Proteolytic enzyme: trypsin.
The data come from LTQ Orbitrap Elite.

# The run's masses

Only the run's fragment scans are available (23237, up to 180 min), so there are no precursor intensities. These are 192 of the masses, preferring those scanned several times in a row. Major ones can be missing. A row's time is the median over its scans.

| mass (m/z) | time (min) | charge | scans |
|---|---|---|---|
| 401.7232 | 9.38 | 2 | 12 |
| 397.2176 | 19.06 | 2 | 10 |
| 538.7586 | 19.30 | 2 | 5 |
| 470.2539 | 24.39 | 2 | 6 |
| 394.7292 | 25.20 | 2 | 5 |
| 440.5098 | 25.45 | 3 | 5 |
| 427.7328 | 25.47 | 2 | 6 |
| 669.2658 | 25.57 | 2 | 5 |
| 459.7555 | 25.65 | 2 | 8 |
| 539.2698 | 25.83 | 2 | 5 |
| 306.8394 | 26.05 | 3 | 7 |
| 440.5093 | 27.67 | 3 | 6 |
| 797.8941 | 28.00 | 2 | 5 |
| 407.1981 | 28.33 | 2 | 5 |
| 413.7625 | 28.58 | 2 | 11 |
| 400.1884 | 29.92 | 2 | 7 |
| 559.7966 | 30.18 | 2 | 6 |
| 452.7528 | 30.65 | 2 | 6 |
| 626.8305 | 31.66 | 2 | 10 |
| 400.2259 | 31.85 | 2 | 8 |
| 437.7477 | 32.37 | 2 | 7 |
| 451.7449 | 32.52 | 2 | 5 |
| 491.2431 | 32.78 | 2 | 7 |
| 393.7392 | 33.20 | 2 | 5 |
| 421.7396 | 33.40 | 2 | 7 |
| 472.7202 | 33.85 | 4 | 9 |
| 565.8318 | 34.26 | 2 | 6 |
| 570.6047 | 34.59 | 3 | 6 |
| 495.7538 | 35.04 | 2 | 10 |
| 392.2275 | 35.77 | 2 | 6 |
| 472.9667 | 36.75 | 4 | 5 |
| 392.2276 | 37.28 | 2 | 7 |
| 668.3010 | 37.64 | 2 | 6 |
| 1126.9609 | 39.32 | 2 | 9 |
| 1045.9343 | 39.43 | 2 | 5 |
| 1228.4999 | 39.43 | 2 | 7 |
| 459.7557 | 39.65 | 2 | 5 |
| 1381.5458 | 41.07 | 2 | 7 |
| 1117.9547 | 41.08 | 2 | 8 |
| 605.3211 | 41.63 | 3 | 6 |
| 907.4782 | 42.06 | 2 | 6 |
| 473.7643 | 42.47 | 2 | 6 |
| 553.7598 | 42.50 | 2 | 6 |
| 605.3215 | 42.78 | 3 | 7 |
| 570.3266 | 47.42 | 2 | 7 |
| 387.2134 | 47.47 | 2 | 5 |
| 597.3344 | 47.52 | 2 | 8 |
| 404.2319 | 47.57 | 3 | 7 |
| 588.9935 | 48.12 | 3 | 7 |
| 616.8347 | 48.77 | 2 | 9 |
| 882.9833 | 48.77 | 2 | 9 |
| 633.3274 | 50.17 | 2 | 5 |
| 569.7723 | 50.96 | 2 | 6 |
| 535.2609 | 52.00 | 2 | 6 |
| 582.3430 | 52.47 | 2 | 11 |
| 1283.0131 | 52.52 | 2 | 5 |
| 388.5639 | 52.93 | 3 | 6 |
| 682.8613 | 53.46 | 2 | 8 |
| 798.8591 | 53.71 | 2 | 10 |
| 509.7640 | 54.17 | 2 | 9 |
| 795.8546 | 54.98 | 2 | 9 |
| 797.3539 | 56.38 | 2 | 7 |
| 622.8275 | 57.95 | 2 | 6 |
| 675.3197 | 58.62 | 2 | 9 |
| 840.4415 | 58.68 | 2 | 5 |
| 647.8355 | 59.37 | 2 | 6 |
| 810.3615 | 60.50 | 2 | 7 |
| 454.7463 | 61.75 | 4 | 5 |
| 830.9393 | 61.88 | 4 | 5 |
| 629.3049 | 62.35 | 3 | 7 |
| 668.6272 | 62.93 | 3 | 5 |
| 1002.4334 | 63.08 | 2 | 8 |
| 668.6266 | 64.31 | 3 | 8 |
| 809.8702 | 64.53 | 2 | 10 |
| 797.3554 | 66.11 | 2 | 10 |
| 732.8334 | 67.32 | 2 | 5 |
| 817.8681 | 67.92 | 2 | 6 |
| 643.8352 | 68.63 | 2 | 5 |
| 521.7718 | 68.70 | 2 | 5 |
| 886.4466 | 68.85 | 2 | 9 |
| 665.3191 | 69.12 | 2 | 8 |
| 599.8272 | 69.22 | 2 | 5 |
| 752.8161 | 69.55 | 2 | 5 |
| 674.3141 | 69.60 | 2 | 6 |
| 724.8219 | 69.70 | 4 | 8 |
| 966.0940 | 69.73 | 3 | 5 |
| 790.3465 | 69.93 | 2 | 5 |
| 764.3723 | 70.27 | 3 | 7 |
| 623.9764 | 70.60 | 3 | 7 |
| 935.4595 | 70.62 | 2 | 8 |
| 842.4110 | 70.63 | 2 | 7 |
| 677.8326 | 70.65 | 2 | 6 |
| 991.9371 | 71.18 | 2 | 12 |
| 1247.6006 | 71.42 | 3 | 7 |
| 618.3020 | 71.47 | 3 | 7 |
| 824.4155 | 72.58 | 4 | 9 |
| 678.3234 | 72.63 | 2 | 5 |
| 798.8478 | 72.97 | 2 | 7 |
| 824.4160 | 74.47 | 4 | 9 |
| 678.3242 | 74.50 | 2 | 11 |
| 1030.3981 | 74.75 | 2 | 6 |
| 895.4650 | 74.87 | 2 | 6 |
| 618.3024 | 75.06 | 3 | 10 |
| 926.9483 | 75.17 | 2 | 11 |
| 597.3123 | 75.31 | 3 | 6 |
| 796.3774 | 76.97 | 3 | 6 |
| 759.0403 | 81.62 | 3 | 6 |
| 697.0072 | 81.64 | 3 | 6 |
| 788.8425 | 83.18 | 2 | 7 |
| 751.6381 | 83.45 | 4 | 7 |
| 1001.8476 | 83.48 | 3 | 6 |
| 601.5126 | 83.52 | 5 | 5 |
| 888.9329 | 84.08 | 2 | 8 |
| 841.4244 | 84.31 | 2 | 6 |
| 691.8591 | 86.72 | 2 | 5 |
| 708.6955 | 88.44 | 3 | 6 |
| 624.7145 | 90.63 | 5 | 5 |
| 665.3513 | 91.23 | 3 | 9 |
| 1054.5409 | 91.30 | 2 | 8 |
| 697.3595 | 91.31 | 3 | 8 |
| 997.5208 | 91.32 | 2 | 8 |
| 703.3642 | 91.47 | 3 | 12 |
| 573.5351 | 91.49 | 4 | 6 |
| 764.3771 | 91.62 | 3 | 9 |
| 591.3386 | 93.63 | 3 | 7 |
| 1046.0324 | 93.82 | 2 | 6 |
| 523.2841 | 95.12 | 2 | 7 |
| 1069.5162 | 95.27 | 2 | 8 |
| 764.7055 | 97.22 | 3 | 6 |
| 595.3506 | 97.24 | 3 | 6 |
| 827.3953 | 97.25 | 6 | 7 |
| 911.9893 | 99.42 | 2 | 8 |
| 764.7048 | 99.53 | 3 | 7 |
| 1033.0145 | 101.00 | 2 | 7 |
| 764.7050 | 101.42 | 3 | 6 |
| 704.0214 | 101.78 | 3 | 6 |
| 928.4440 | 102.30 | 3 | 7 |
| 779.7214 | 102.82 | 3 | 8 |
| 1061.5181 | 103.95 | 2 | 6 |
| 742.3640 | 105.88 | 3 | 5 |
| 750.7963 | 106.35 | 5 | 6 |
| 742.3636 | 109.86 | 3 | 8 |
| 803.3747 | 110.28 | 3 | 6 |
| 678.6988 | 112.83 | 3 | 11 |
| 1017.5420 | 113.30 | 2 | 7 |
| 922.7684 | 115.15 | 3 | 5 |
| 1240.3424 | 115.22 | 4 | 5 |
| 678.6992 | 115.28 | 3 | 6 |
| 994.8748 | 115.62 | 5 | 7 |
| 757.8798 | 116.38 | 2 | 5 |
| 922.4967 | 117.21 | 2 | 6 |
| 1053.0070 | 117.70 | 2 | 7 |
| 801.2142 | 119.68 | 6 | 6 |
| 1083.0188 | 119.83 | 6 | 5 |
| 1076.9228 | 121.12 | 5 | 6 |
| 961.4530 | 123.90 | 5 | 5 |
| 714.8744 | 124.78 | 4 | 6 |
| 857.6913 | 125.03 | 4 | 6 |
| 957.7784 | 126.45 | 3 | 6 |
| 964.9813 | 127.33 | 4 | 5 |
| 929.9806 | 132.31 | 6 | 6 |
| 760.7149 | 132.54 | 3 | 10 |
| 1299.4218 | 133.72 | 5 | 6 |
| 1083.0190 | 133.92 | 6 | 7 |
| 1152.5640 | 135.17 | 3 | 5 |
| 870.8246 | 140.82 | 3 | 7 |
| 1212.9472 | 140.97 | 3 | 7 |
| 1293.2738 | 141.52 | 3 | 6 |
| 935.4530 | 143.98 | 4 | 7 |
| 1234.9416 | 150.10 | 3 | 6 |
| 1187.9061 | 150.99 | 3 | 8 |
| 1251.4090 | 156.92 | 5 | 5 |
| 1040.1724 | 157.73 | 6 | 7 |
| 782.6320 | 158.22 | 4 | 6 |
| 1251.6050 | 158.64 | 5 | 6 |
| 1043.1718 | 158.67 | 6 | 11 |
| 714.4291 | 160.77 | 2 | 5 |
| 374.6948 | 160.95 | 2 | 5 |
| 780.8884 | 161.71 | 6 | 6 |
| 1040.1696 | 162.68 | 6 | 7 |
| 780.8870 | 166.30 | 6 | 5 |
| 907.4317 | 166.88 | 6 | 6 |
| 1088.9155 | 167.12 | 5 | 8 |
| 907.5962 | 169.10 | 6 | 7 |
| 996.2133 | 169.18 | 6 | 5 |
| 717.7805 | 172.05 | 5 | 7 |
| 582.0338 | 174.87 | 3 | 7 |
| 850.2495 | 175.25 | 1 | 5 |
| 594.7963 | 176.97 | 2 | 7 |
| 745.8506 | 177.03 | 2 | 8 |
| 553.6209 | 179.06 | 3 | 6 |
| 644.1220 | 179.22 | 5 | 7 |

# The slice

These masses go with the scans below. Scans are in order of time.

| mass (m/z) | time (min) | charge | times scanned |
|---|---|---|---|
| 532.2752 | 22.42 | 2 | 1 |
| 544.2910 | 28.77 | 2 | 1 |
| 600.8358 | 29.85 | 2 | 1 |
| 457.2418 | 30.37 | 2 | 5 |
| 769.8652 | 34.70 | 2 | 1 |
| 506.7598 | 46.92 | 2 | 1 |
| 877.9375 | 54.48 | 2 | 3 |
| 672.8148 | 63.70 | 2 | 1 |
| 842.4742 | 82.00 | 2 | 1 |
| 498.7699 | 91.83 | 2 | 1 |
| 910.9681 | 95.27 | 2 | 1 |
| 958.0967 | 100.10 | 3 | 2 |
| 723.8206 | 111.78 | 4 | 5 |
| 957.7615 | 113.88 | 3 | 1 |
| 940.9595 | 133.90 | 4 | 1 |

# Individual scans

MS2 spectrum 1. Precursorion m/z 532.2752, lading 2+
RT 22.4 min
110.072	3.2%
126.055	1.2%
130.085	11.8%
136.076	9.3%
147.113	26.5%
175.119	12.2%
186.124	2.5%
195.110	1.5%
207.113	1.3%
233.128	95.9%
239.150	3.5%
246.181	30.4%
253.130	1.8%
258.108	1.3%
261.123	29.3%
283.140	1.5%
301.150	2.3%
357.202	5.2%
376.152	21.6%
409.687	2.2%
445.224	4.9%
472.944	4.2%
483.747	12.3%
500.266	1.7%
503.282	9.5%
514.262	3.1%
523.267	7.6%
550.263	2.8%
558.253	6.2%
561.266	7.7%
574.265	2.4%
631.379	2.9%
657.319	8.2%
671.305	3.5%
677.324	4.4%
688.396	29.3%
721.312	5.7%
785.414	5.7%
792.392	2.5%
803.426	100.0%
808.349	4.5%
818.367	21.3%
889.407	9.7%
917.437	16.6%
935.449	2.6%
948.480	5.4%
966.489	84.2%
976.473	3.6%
Fragment matches: y1 +K at 147.113; y2 +V at 246.181; y4 +QE at 503.282; y5 +K at 631.379; y6 +G at 688.396; y7 +D at 803.426; y8 +Y at 966.489; y8^2 at 483.747; b2 +PY at 261.123; b3 +D at 376.152; b5 +GK at 561.266; b7 +QE at 818.367; b7^2 at 409.687; b8 +V at 917.437; y1-NH3 at 130.085; y7-H2O at 785.414; y8-H2O at 948.480; a2 at 233.128; parent-H2O^2 at 523.267; int GK at 186.124; int QE at 258.108; int DGK at 301.150; immonium Y at 136.076
Leading candidate: PYDGKQEVK
Match confidence: 99%
Could also be: none

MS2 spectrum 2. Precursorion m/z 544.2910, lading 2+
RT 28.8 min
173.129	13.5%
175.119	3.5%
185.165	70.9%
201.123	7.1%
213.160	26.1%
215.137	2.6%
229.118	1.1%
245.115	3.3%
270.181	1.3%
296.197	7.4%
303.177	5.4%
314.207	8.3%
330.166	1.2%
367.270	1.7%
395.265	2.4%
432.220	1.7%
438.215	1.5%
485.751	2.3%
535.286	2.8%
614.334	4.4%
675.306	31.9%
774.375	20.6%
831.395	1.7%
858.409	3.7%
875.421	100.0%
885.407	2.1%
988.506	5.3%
Fragment matches: y1 +R at 175.119; y2 +Q at 303.177; y3 +E at 432.220; y5 +EN at 675.306; y6 +V at 774.375; y7 +T at 875.421; y7^2 at 438.215; y8 +I at 988.506; b2 +VI at 213.160; b3 +T at 314.207; y8-H2O^2 at 485.751; b3-H2O at 296.197; b4-H2O at 395.265; a2 at 185.165; parent-H2O^2 at 535.286; int TV-CO at 173.129; int TV at 201.123; int IT at 215.137; int VE at 229.118; int TVE at 330.166
Leading candidate: VITVENEQR
Match confidence: 99%
Could also be: none

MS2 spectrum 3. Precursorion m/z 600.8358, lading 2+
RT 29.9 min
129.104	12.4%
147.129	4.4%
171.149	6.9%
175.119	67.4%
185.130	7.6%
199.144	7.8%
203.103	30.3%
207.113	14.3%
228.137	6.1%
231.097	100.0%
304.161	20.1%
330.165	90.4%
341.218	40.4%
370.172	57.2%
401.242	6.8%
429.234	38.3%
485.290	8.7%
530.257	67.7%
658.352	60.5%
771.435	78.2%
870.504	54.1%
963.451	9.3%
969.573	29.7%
Fragment matches: y1 +R at 175.119; y2 +E at 304.161; y4 +PE at 530.257; y5 +K at 658.352; y6 +I at 771.435; y7 +V at 870.504; y8 +V at 969.573; y8^2 at 485.290; b2 +TE at 231.097; b3 +V at 330.165; b4 +V at 429.234; a2 at 203.103; a4 at 401.242; int VV-CO at 171.149; int VV at 199.144
Leading candidate: TEVVIKPEER isolated at M+1
Match confidence: 99%
Could also be: none

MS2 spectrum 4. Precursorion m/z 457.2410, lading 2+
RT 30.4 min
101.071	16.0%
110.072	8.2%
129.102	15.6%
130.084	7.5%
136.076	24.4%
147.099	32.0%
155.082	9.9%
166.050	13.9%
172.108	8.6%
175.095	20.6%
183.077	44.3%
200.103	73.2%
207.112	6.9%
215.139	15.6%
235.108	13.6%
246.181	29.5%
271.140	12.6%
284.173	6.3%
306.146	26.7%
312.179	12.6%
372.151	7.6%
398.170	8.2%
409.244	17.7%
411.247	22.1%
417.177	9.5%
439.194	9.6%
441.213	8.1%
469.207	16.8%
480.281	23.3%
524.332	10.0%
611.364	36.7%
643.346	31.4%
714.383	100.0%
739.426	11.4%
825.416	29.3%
Fragment matches: y2 +VK at 246.181; y3 +Y at 409.244; y4 +A at 480.281; y5 +Y at 643.346; y6 +A at 714.383; b2 +AQ at 200.103; b3 +A at 271.140; y1-H2O at 129.102; y7-NH3 at 825.416; b2-NH3 at 183.077; b4-NH3 at 417.177; a2 at 172.108; int AY-CO at 207.112; int AY at 235.108; int AYA at 306.146; int YAY at 398.170; int AYAY at 469.207; immonium Q at 101.071; immonium Y at 136.076
Leading candidate: AQAYAYVK
Match confidence: 90%
Could also be: none

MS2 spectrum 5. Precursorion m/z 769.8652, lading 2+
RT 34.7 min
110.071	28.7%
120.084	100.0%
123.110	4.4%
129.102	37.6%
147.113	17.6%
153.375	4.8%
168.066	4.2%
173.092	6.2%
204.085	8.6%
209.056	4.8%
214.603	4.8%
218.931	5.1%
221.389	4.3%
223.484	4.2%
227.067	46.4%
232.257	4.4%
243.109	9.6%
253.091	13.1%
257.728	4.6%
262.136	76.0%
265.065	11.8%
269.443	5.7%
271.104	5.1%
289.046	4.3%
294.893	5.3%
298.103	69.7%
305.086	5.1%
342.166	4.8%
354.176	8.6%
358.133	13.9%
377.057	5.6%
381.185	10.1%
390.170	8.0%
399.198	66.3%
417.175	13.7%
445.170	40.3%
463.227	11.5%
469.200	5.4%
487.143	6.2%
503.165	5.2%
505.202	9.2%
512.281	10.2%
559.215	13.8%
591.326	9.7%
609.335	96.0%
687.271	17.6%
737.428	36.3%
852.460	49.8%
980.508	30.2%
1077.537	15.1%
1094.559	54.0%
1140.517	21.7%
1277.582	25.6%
Fragment matches: y1 +K at 147.113; y2 +D at 262.136; y3 +H at 399.198; y4 +I at 512.281; y5 +P at 609.335; y6 +K at 737.428; y7 +D at 852.460; y8 +Q at 980.508; y9 +N at 1094.559; b2 +EN(-17.03) at 227.067; b3 +A at 298.103; b4 +F at 445.170; b5 +N at 559.215; b6 +Q at 687.271; b10 at 1140.517; b11 +H at 1277.582; y1-H2O at 129.102; y3-H2O at 381.185; y5-H2O at 591.326; y9-NH3 at 1077.537; b2-H2O at 209.056; a4 at 417.175; int NQ at 243.109; int HD at 253.091; int NQD at 358.133; int PIHD at 463.227; int FNQD at 505.202; immonium H at 110.071
Leading candidate: EN(-17.03)AFNQDKPIHDK
Match confidence: 75%
Could also be: anything else [25%]

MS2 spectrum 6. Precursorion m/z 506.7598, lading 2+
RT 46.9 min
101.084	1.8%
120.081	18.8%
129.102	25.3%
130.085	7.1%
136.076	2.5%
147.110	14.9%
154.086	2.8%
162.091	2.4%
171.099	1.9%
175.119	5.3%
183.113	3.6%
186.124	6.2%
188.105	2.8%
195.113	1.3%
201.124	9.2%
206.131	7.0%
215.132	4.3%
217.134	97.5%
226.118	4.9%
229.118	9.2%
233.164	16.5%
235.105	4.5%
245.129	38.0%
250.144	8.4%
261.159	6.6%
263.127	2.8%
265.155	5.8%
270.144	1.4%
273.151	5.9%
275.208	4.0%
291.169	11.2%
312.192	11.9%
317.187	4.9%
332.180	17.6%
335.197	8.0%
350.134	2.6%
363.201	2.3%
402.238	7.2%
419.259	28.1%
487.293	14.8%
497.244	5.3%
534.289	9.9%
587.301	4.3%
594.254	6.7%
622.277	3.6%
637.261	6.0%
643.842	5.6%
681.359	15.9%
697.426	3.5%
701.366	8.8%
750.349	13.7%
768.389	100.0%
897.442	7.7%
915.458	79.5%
Fragment matches: y2 +KK at 275.208; y4 +SG at 419.259; y5 +D at 534.289; y6 +F at 681.359; y7 +S at 768.389; y8 +F at 915.458; b2 +PF at 245.129; b5 +SFD at 594.254; y1-H2O at 129.102; y1-NH3 at 130.085; y4-NH3 at 402.238; y6-H2O^2 at 332.180; y8-H2O at 897.442; a2 at 217.134; int GK at 186.124; int SFD at 350.134; immonium F at 120.081
Leading candidate: PFSFDSGKK
Match confidence: 99%
Could also be: none

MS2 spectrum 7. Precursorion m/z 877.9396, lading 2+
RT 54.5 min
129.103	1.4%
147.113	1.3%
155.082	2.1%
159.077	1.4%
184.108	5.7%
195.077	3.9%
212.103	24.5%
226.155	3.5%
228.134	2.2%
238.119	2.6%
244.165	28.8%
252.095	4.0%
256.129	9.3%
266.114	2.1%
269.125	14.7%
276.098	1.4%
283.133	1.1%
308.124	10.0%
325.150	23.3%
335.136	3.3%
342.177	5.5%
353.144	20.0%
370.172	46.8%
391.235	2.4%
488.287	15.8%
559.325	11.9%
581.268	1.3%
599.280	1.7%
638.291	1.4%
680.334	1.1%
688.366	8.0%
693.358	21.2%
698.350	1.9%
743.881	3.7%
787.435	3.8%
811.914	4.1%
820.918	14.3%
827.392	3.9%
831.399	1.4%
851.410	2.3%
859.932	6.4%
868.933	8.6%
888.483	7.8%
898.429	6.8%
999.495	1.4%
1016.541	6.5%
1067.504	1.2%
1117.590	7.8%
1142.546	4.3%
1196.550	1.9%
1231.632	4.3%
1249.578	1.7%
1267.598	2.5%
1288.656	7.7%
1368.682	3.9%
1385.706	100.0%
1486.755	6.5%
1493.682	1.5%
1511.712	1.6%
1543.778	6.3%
Fragment matches: -
Leading candidate: unknown

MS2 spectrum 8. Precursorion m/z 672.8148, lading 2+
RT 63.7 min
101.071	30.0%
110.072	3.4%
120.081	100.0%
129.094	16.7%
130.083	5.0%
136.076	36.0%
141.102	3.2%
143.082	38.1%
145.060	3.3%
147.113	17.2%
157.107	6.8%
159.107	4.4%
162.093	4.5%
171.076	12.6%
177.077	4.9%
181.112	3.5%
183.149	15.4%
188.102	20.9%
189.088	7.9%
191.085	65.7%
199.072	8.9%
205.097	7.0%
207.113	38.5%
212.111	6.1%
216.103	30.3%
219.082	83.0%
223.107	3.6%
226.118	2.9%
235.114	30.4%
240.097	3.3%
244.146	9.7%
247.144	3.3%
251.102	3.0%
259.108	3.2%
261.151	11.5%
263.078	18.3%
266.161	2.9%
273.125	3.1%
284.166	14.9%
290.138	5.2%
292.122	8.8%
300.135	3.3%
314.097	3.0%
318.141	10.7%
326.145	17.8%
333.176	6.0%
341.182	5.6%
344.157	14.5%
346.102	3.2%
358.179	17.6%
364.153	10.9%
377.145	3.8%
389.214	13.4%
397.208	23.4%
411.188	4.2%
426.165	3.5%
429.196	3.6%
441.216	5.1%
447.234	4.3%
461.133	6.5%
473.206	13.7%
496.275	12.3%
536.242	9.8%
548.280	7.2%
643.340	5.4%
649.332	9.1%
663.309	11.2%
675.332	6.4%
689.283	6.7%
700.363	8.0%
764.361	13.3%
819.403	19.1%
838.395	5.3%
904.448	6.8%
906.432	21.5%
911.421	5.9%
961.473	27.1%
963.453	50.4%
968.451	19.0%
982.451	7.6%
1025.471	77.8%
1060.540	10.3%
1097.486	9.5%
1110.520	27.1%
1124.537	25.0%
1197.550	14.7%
Fragment matches: y1 +K at 147.113; y3 +YH at 447.234; y4 +T at 548.280; y5 +D at 663.309; y7 +GV at 819.403; y8 +S at 906.432; y9 +G at 963.453; y10 +F at 1110.520; y11 +S at 1197.550; y2-H2O at 266.161; a2 at 207.113; immonium H at 110.072; immonium F at 120.081; immonium Y at 136.076
Leading candidate: FSFGSGVDTYHK
Match confidence: 99%
Could also be: none

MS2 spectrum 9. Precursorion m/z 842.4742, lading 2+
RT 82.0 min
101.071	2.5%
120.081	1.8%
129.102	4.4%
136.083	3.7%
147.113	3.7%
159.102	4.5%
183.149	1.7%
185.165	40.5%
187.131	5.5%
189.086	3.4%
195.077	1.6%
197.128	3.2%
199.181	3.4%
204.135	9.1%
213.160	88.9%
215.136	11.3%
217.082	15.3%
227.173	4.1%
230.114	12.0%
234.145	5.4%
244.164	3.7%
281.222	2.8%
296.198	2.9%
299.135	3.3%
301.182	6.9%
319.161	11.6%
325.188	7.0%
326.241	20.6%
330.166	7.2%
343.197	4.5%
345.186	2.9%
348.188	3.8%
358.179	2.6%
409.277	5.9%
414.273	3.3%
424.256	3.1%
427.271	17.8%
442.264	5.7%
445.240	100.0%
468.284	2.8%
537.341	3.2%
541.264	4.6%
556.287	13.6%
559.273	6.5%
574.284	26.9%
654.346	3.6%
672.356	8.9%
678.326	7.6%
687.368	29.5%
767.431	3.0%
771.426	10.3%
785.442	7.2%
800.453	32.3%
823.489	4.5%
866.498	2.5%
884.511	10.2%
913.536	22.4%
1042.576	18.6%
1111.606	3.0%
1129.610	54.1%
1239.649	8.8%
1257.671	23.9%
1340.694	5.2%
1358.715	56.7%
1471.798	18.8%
Fragment matches: y1 +K at 147.113; y2 +S at 234.145; y3 +N at 348.188; y4 +P at 445.240; y5 +E at 574.284; y6 +L at 687.368; y7 +I at 800.453; y8 +I at 913.536; y9 +E at 1042.576; y10 +S at 1129.610; y11 +Q at 1257.671; y12 +T at 1358.715; y13 +I at 1471.798; b2 +VL at 213.160; b3 +I at 326.241; b7 at 771.426; b8 +I at 884.511; y1-H2O at 129.102; y10-H2O at 1111.606; y11-H2O at 1239.649; y12-H2O at 1340.694; b4-H2O at 409.277; b5-H2O at 537.341; b8-H2O at 866.498; a2 at 185.165; int SE-CO at 189.086; int LI-CO at 199.181; int SE at 217.082; int LI at 227.173; int TQ at 230.114; int PNS at 299.135; int ITQ-H2O at 325.188; int SEI at 330.166; int ITQ at 343.197; immonium Q at 101.071
Leading candidate: VLITQSEIILEPNSK
Match confidence: 90%
Could also be: none

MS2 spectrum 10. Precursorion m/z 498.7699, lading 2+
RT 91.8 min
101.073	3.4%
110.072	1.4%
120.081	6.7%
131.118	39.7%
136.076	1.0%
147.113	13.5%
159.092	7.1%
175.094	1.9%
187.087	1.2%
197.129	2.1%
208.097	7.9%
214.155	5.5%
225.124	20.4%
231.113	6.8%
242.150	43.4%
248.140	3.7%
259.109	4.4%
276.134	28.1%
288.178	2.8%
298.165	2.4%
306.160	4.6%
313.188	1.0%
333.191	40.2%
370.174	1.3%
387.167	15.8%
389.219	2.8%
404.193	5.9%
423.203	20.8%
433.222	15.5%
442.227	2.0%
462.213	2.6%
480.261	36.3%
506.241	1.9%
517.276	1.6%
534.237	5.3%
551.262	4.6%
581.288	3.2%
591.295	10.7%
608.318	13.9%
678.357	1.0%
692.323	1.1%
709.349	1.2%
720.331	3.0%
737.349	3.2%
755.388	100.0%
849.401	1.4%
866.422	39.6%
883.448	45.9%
Fragment matches: y1 +K at 147.113; y2 +W at 333.191; y3 +F at 480.261; y4 +Q at 608.318; y5 +F at 755.388; y6 +Q at 883.448; y6^2 at 442.227; b2 +IQ at 242.150; b3 +F at 389.219; b4 +Q at 517.276; y4-NH3 at 591.295; y6-NH3 at 866.422; b2-NH3 at 225.124; a2 at 214.155; int QF-CO at 248.140; int QF at 276.134; int QFQ at 404.193; int FQF at 423.203; int QFW at 462.213; int QFQF at 551.262; immonium F at 120.081; immonium W at 159.092
Leading candidate: IQFQFWK
Match confidence: 99%
Could also be: none

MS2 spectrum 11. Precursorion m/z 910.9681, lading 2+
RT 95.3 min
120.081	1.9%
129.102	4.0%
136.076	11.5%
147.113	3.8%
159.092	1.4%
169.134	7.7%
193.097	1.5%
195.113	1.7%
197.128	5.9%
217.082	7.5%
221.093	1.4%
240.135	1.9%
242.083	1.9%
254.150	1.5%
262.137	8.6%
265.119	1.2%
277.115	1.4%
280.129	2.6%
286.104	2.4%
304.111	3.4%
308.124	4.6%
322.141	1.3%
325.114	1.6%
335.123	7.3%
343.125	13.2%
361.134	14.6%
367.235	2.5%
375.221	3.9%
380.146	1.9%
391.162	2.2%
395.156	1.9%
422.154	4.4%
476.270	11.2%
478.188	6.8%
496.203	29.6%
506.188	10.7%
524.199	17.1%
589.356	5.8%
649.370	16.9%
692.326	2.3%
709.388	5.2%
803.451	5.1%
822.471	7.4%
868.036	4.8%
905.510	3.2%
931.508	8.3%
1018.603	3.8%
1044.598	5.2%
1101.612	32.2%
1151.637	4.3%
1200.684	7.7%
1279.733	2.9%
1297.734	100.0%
Fragment matches: y1 +K at 147.113; y2 +D at 262.137; y3 +I at 375.221; y4 +T at 476.270; y5 +I at 589.356; y7 +DV at 803.451; y8 +Q at 931.508; y9 +L at 1044.598; y10 +G at 1101.612; y11 +V at 1200.684; y12 +P at 1297.734; y12^2 at 649.370; b2 +TD at 217.082; b3 +S at 304.111; b4 +G at 361.134; b5 +Y at 524.199; y1-H2O at 129.102; y12-H2O at 1279.733; b3-H2O at 286.104; b4-H2O at 343.125; b5-H2O at 506.188; a5 at 496.203; int PV-CO at 169.134; int GY-CO at 193.097; int PV at 197.128; int GY at 221.093; int PVG at 254.150; int SGY at 308.124; int PVGL at 367.235; immonium Y at 136.076
Leading candidate: TDSGYPVGLQDVITIDK
Match confidence: 99%
Could also be: none

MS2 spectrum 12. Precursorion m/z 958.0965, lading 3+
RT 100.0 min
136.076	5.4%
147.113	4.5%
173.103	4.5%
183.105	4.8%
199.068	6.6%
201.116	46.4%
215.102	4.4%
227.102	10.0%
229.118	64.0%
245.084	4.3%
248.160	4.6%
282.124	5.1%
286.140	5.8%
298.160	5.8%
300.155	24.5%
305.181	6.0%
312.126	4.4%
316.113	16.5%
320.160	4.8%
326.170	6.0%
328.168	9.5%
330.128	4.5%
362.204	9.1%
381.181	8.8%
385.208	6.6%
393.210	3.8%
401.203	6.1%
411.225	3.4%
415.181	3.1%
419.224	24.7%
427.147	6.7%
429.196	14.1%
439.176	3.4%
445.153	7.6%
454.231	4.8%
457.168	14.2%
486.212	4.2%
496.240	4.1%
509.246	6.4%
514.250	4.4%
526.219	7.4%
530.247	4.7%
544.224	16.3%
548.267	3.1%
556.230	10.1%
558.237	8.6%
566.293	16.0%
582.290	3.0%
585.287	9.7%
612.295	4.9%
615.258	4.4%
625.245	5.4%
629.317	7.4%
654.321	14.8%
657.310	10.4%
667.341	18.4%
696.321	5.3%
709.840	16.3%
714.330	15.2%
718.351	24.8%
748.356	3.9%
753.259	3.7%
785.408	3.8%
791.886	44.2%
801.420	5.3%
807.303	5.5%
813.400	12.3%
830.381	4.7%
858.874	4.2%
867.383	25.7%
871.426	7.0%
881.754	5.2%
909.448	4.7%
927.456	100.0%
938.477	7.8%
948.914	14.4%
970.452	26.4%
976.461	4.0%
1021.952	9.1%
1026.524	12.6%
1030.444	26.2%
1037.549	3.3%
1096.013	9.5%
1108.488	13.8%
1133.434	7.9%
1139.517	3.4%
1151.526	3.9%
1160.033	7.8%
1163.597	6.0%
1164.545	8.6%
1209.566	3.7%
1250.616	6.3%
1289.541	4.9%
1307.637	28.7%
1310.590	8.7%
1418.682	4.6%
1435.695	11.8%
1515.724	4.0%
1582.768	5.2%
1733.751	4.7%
Fragment matches: y1 +K at 147.113; y2 +T at 248.160; y3 +G at 305.181; y4 +G at 362.204; y5 +G at 419.224; y6 +F at 566.293; y7 +T at 667.341; y9 +PY at 927.456; y10 +V at 1026.524; y11^2 +H at 582.290; y12 +S at 1250.616; y13 +G at 1307.637; y13^2 at 654.321; y14 +Q at 1435.695; y14^2 at 718.351; y15 +F at 1582.768; y15^2 at 791.886; y16 +C(+47.98) at 1733.751; y16^2 at 867.383; y17^2 +Y at 948.914; y18^2 +Y at 1030.444; y20^2 +GV at 1108.488; b2 +VE at 229.118; b3 +A at 300.155; b4 +E at 429.196; b5 +D at 544.224; b6 +L at 657.310; b7 +G at 714.330; b8 +V at 813.400; b9 +Y at 976.461; b10 +Y at 1139.517; b18^2 at 1021.952; y9-H2O at 909.448; y14-NH3^2 at 709.840; y16-NH3^2 at 858.874; b5-H2O at 526.219; b7-H2O at 696.321; a4 at 401.203; a6 at 629.317; a8 at 785.408; int DLG at 286.140; int AED at 316.113; int GVY at 320.160; int EAE at 330.128; int DLGV at 385.208; int EDLG at 415.181; int EAED at 445.153; immonium Y at 136.076
Leading candidate: VEAEDLGVYYC(+47.98)FQGSHVPYTFGGGTK
Match confidence: 90%
Could also be: none

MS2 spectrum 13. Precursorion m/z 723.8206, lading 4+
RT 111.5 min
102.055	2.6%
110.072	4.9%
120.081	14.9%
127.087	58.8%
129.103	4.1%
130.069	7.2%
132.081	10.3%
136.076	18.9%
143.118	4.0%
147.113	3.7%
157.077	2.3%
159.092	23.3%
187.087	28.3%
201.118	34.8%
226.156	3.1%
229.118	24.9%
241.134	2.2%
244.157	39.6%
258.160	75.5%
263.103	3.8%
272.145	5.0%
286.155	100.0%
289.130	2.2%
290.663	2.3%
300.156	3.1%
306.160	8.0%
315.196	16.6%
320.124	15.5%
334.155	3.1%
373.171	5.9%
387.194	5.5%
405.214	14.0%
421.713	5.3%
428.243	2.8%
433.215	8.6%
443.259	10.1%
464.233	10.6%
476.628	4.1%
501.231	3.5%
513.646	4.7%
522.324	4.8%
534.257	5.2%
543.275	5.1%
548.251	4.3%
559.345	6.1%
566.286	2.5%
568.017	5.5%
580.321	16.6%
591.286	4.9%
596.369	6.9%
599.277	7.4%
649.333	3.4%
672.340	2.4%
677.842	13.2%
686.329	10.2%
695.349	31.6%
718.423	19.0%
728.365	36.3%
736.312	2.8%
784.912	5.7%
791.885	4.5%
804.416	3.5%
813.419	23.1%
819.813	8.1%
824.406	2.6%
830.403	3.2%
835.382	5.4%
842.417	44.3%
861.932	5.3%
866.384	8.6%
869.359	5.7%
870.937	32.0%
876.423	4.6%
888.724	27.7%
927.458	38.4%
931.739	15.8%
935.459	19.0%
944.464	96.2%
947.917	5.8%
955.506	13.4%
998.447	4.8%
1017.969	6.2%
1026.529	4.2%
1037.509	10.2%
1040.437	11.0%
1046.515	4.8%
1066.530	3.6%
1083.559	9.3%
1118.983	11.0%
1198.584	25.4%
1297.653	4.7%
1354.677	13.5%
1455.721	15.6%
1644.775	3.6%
Compared with scan 12, the neutral mass is about 19.99 Da heavier. The peaks in common include that scan's b2, b3, y1, y9, y10 and y15^2.
Fragment matches: y1 +K at 147.113; y8 at 830.403; y9 +P at 927.458; y9^2 at 464.233; y10 +V at 1026.529; y15^2 at 791.885; y16^2 +C(+45.99) at 866.384; y17^2 +Y at 947.917; y24^3 at 888.724; y25^3 +E at 931.739; b2 +VE at 229.118; b3 +A at 300.156; b7 at 736.312; b8 +V at 835.382; b9 +Y at 998.447; y1-H2O at 129.103; y7-H2O at 649.333; immonium E at 102.055; immonium H at 110.072; immonium F at 120.081; immonium Y at 136.076
Leading candidate: VEAEDLGVYYC(+45.99)FQGSHVPYTFGGGTK plus a sodium ion in place of a proton (+21.982 Da), site not determined
Match confidence: 90%
Could also be: none

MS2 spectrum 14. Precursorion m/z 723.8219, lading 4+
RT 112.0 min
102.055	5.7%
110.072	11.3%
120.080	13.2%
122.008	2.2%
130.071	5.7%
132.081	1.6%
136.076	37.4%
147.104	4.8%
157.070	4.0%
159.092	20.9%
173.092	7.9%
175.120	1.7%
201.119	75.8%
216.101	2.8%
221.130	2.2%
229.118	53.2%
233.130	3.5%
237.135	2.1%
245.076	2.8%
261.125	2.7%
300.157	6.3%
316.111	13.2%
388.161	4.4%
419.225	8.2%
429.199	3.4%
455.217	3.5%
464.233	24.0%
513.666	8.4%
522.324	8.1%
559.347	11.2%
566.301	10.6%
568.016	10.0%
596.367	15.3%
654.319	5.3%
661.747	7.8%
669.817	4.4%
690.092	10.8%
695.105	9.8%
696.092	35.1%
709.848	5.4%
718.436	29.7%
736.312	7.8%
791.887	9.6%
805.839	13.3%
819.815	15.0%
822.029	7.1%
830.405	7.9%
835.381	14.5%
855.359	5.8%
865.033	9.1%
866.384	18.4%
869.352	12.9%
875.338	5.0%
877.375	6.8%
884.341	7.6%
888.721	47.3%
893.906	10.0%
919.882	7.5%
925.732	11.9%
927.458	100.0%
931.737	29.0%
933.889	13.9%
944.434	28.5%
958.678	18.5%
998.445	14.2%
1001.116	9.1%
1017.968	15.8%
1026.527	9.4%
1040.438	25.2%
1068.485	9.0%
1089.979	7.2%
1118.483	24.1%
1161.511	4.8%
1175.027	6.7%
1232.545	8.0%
Fragment matches: -
Leading candidate: none found

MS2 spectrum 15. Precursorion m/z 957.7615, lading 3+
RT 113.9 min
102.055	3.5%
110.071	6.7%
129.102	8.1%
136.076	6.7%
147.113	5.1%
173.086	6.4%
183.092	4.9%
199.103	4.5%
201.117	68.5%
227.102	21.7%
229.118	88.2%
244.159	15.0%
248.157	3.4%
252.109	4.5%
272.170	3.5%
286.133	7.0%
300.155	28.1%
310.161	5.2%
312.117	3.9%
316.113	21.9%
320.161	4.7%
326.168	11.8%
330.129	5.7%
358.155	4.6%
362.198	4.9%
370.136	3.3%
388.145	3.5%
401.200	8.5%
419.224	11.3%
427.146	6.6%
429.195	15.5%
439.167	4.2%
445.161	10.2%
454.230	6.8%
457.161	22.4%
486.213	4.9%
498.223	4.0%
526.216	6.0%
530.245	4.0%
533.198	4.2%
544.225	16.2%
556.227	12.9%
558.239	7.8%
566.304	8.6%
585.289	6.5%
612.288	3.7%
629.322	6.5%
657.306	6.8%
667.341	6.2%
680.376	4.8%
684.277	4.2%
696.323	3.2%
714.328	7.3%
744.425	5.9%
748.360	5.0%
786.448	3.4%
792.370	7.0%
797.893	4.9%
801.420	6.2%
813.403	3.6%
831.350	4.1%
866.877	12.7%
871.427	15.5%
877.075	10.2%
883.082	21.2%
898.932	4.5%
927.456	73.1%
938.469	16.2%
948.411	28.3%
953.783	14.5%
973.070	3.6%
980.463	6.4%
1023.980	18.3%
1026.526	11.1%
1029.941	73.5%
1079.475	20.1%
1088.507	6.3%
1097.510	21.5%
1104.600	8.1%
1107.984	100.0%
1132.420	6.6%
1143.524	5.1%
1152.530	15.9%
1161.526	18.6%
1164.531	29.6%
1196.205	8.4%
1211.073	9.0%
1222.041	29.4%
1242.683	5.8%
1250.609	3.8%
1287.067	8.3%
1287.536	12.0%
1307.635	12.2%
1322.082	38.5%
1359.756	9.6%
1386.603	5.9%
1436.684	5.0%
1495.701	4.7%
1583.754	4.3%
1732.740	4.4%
Against scan 12, the neutral mass is about 1.01 Da lighter. Shared peaks include that scan's y1, y2, y5, y7, y9, y10, y12 and y13. Moved by the same mass, divided by the ion's charge: that scan's y16 to 1732.740, y16^2 to 866.877, y17^2 to 948.411, y18^2 to 1029.941, y20^2 to 1107.984.
Fragment matches: y1 +K at 147.113; y2 +T at 248.157; y5 +GGG at 419.224; y7 +TF at 667.341; y9 +PY at 927.456; y10 +V at 1026.526; y12 +SH at 1250.609; y13 +G at 1307.635; y14 +Q(+0.98) at 1436.684; y15 +F at 1583.754; y15^2 at 792.370; y16 +C(+45.99) at 1732.740; y16^2 at 866.877; y17^2 +Y at 948.411; y18^2 +Y at 1029.941; y19^2 +V at 1079.475; y20^2 +G at 1107.984; y21^2 +L at 1164.531; y22^2 +D at 1222.041; y24^2 +AE at 1322.082; y25^2 +E at 1386.603; b2 +VE at 229.118; b3 +A at 300.155; b4 +E at 429.195; b5 +D at 544.225; b6 +L at 657.306; b7 +G at 714.328; b8 +V at 813.403; y1-H2O at 129.102; b5-H2O at 526.216; b7-H2O at 696.323; a4 at 401.200; int EAE-H2O at 312.117; int AED at 316.113; int GVY at 320.161; int EAE at 330.129; immonium E at 102.055; immonium H at 110.071; immonium Y at 136.076
Leading candidate: VEAEDLGVYYC(+45.99)FQ(+0.98)GSHVPYTFGGGTK
Match confidence: 99%
Could also be: none

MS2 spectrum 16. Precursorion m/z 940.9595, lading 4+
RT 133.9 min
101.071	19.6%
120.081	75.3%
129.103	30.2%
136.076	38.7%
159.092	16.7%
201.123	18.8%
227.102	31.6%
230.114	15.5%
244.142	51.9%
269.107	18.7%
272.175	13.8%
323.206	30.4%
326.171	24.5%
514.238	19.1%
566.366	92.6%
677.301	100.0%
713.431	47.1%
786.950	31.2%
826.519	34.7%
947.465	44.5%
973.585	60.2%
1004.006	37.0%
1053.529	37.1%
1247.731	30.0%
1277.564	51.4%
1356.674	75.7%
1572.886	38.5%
Fragment matches: y12 at 1356.674; y17^2 at 947.465; y18^2 +I at 1004.006; y19^2 +V at 1053.529; b4 at 514.238; b5 +Y at 677.301; b11 at 1277.564; y1-H2O at 129.103; int TQ at 230.114; immonium Q at 101.071; immonium F at 120.081; immonium Y at 136.076
Leading candidate: DQNRYPGFNGQFTQVIYSTSVGAFIDSVDNYKK isolated at M+2
Match confidence: 60%
Could also be: anything else [40%]

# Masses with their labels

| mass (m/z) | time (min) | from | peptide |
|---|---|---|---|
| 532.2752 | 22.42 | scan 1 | PYDGKQEVK |
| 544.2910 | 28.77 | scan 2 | VITVENEQR |
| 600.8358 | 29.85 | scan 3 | TEVVIKPEER isolated at M+1 |
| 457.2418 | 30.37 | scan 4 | AQAYAYVK |
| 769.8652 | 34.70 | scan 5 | EN(-17.03)AFNQDKPIHDK (uncertain) |
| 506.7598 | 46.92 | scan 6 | PFSFDSGKK |
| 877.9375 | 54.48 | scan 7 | unassigned |
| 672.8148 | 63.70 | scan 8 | FSFGSGVDTYHK |
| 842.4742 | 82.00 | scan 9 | VLITQSEIILEPNSK |
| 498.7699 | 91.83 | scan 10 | IQFQFWK |
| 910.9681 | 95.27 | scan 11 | TDSGYPVGLQDVITIDK |
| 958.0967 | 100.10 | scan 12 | VEAEDLGVYYC(+47.98)FQGSHVPYTFGGGTK |
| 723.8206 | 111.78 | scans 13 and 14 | VEAEDLGVYYC(+45.99)FQGSHVPYTFGGGTK plus a sodium ion in place of a proton (+21.982 Da), site not determined |
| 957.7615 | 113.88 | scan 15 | VEAEDLGVYYC(+45.99)FQ(+0.98)GSHVPYTFGGGTK |
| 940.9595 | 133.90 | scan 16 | DQNRYPGFNGQFTQVIYSTSVGAFIDSVDNYKK isolated at M+2 (uncertain) |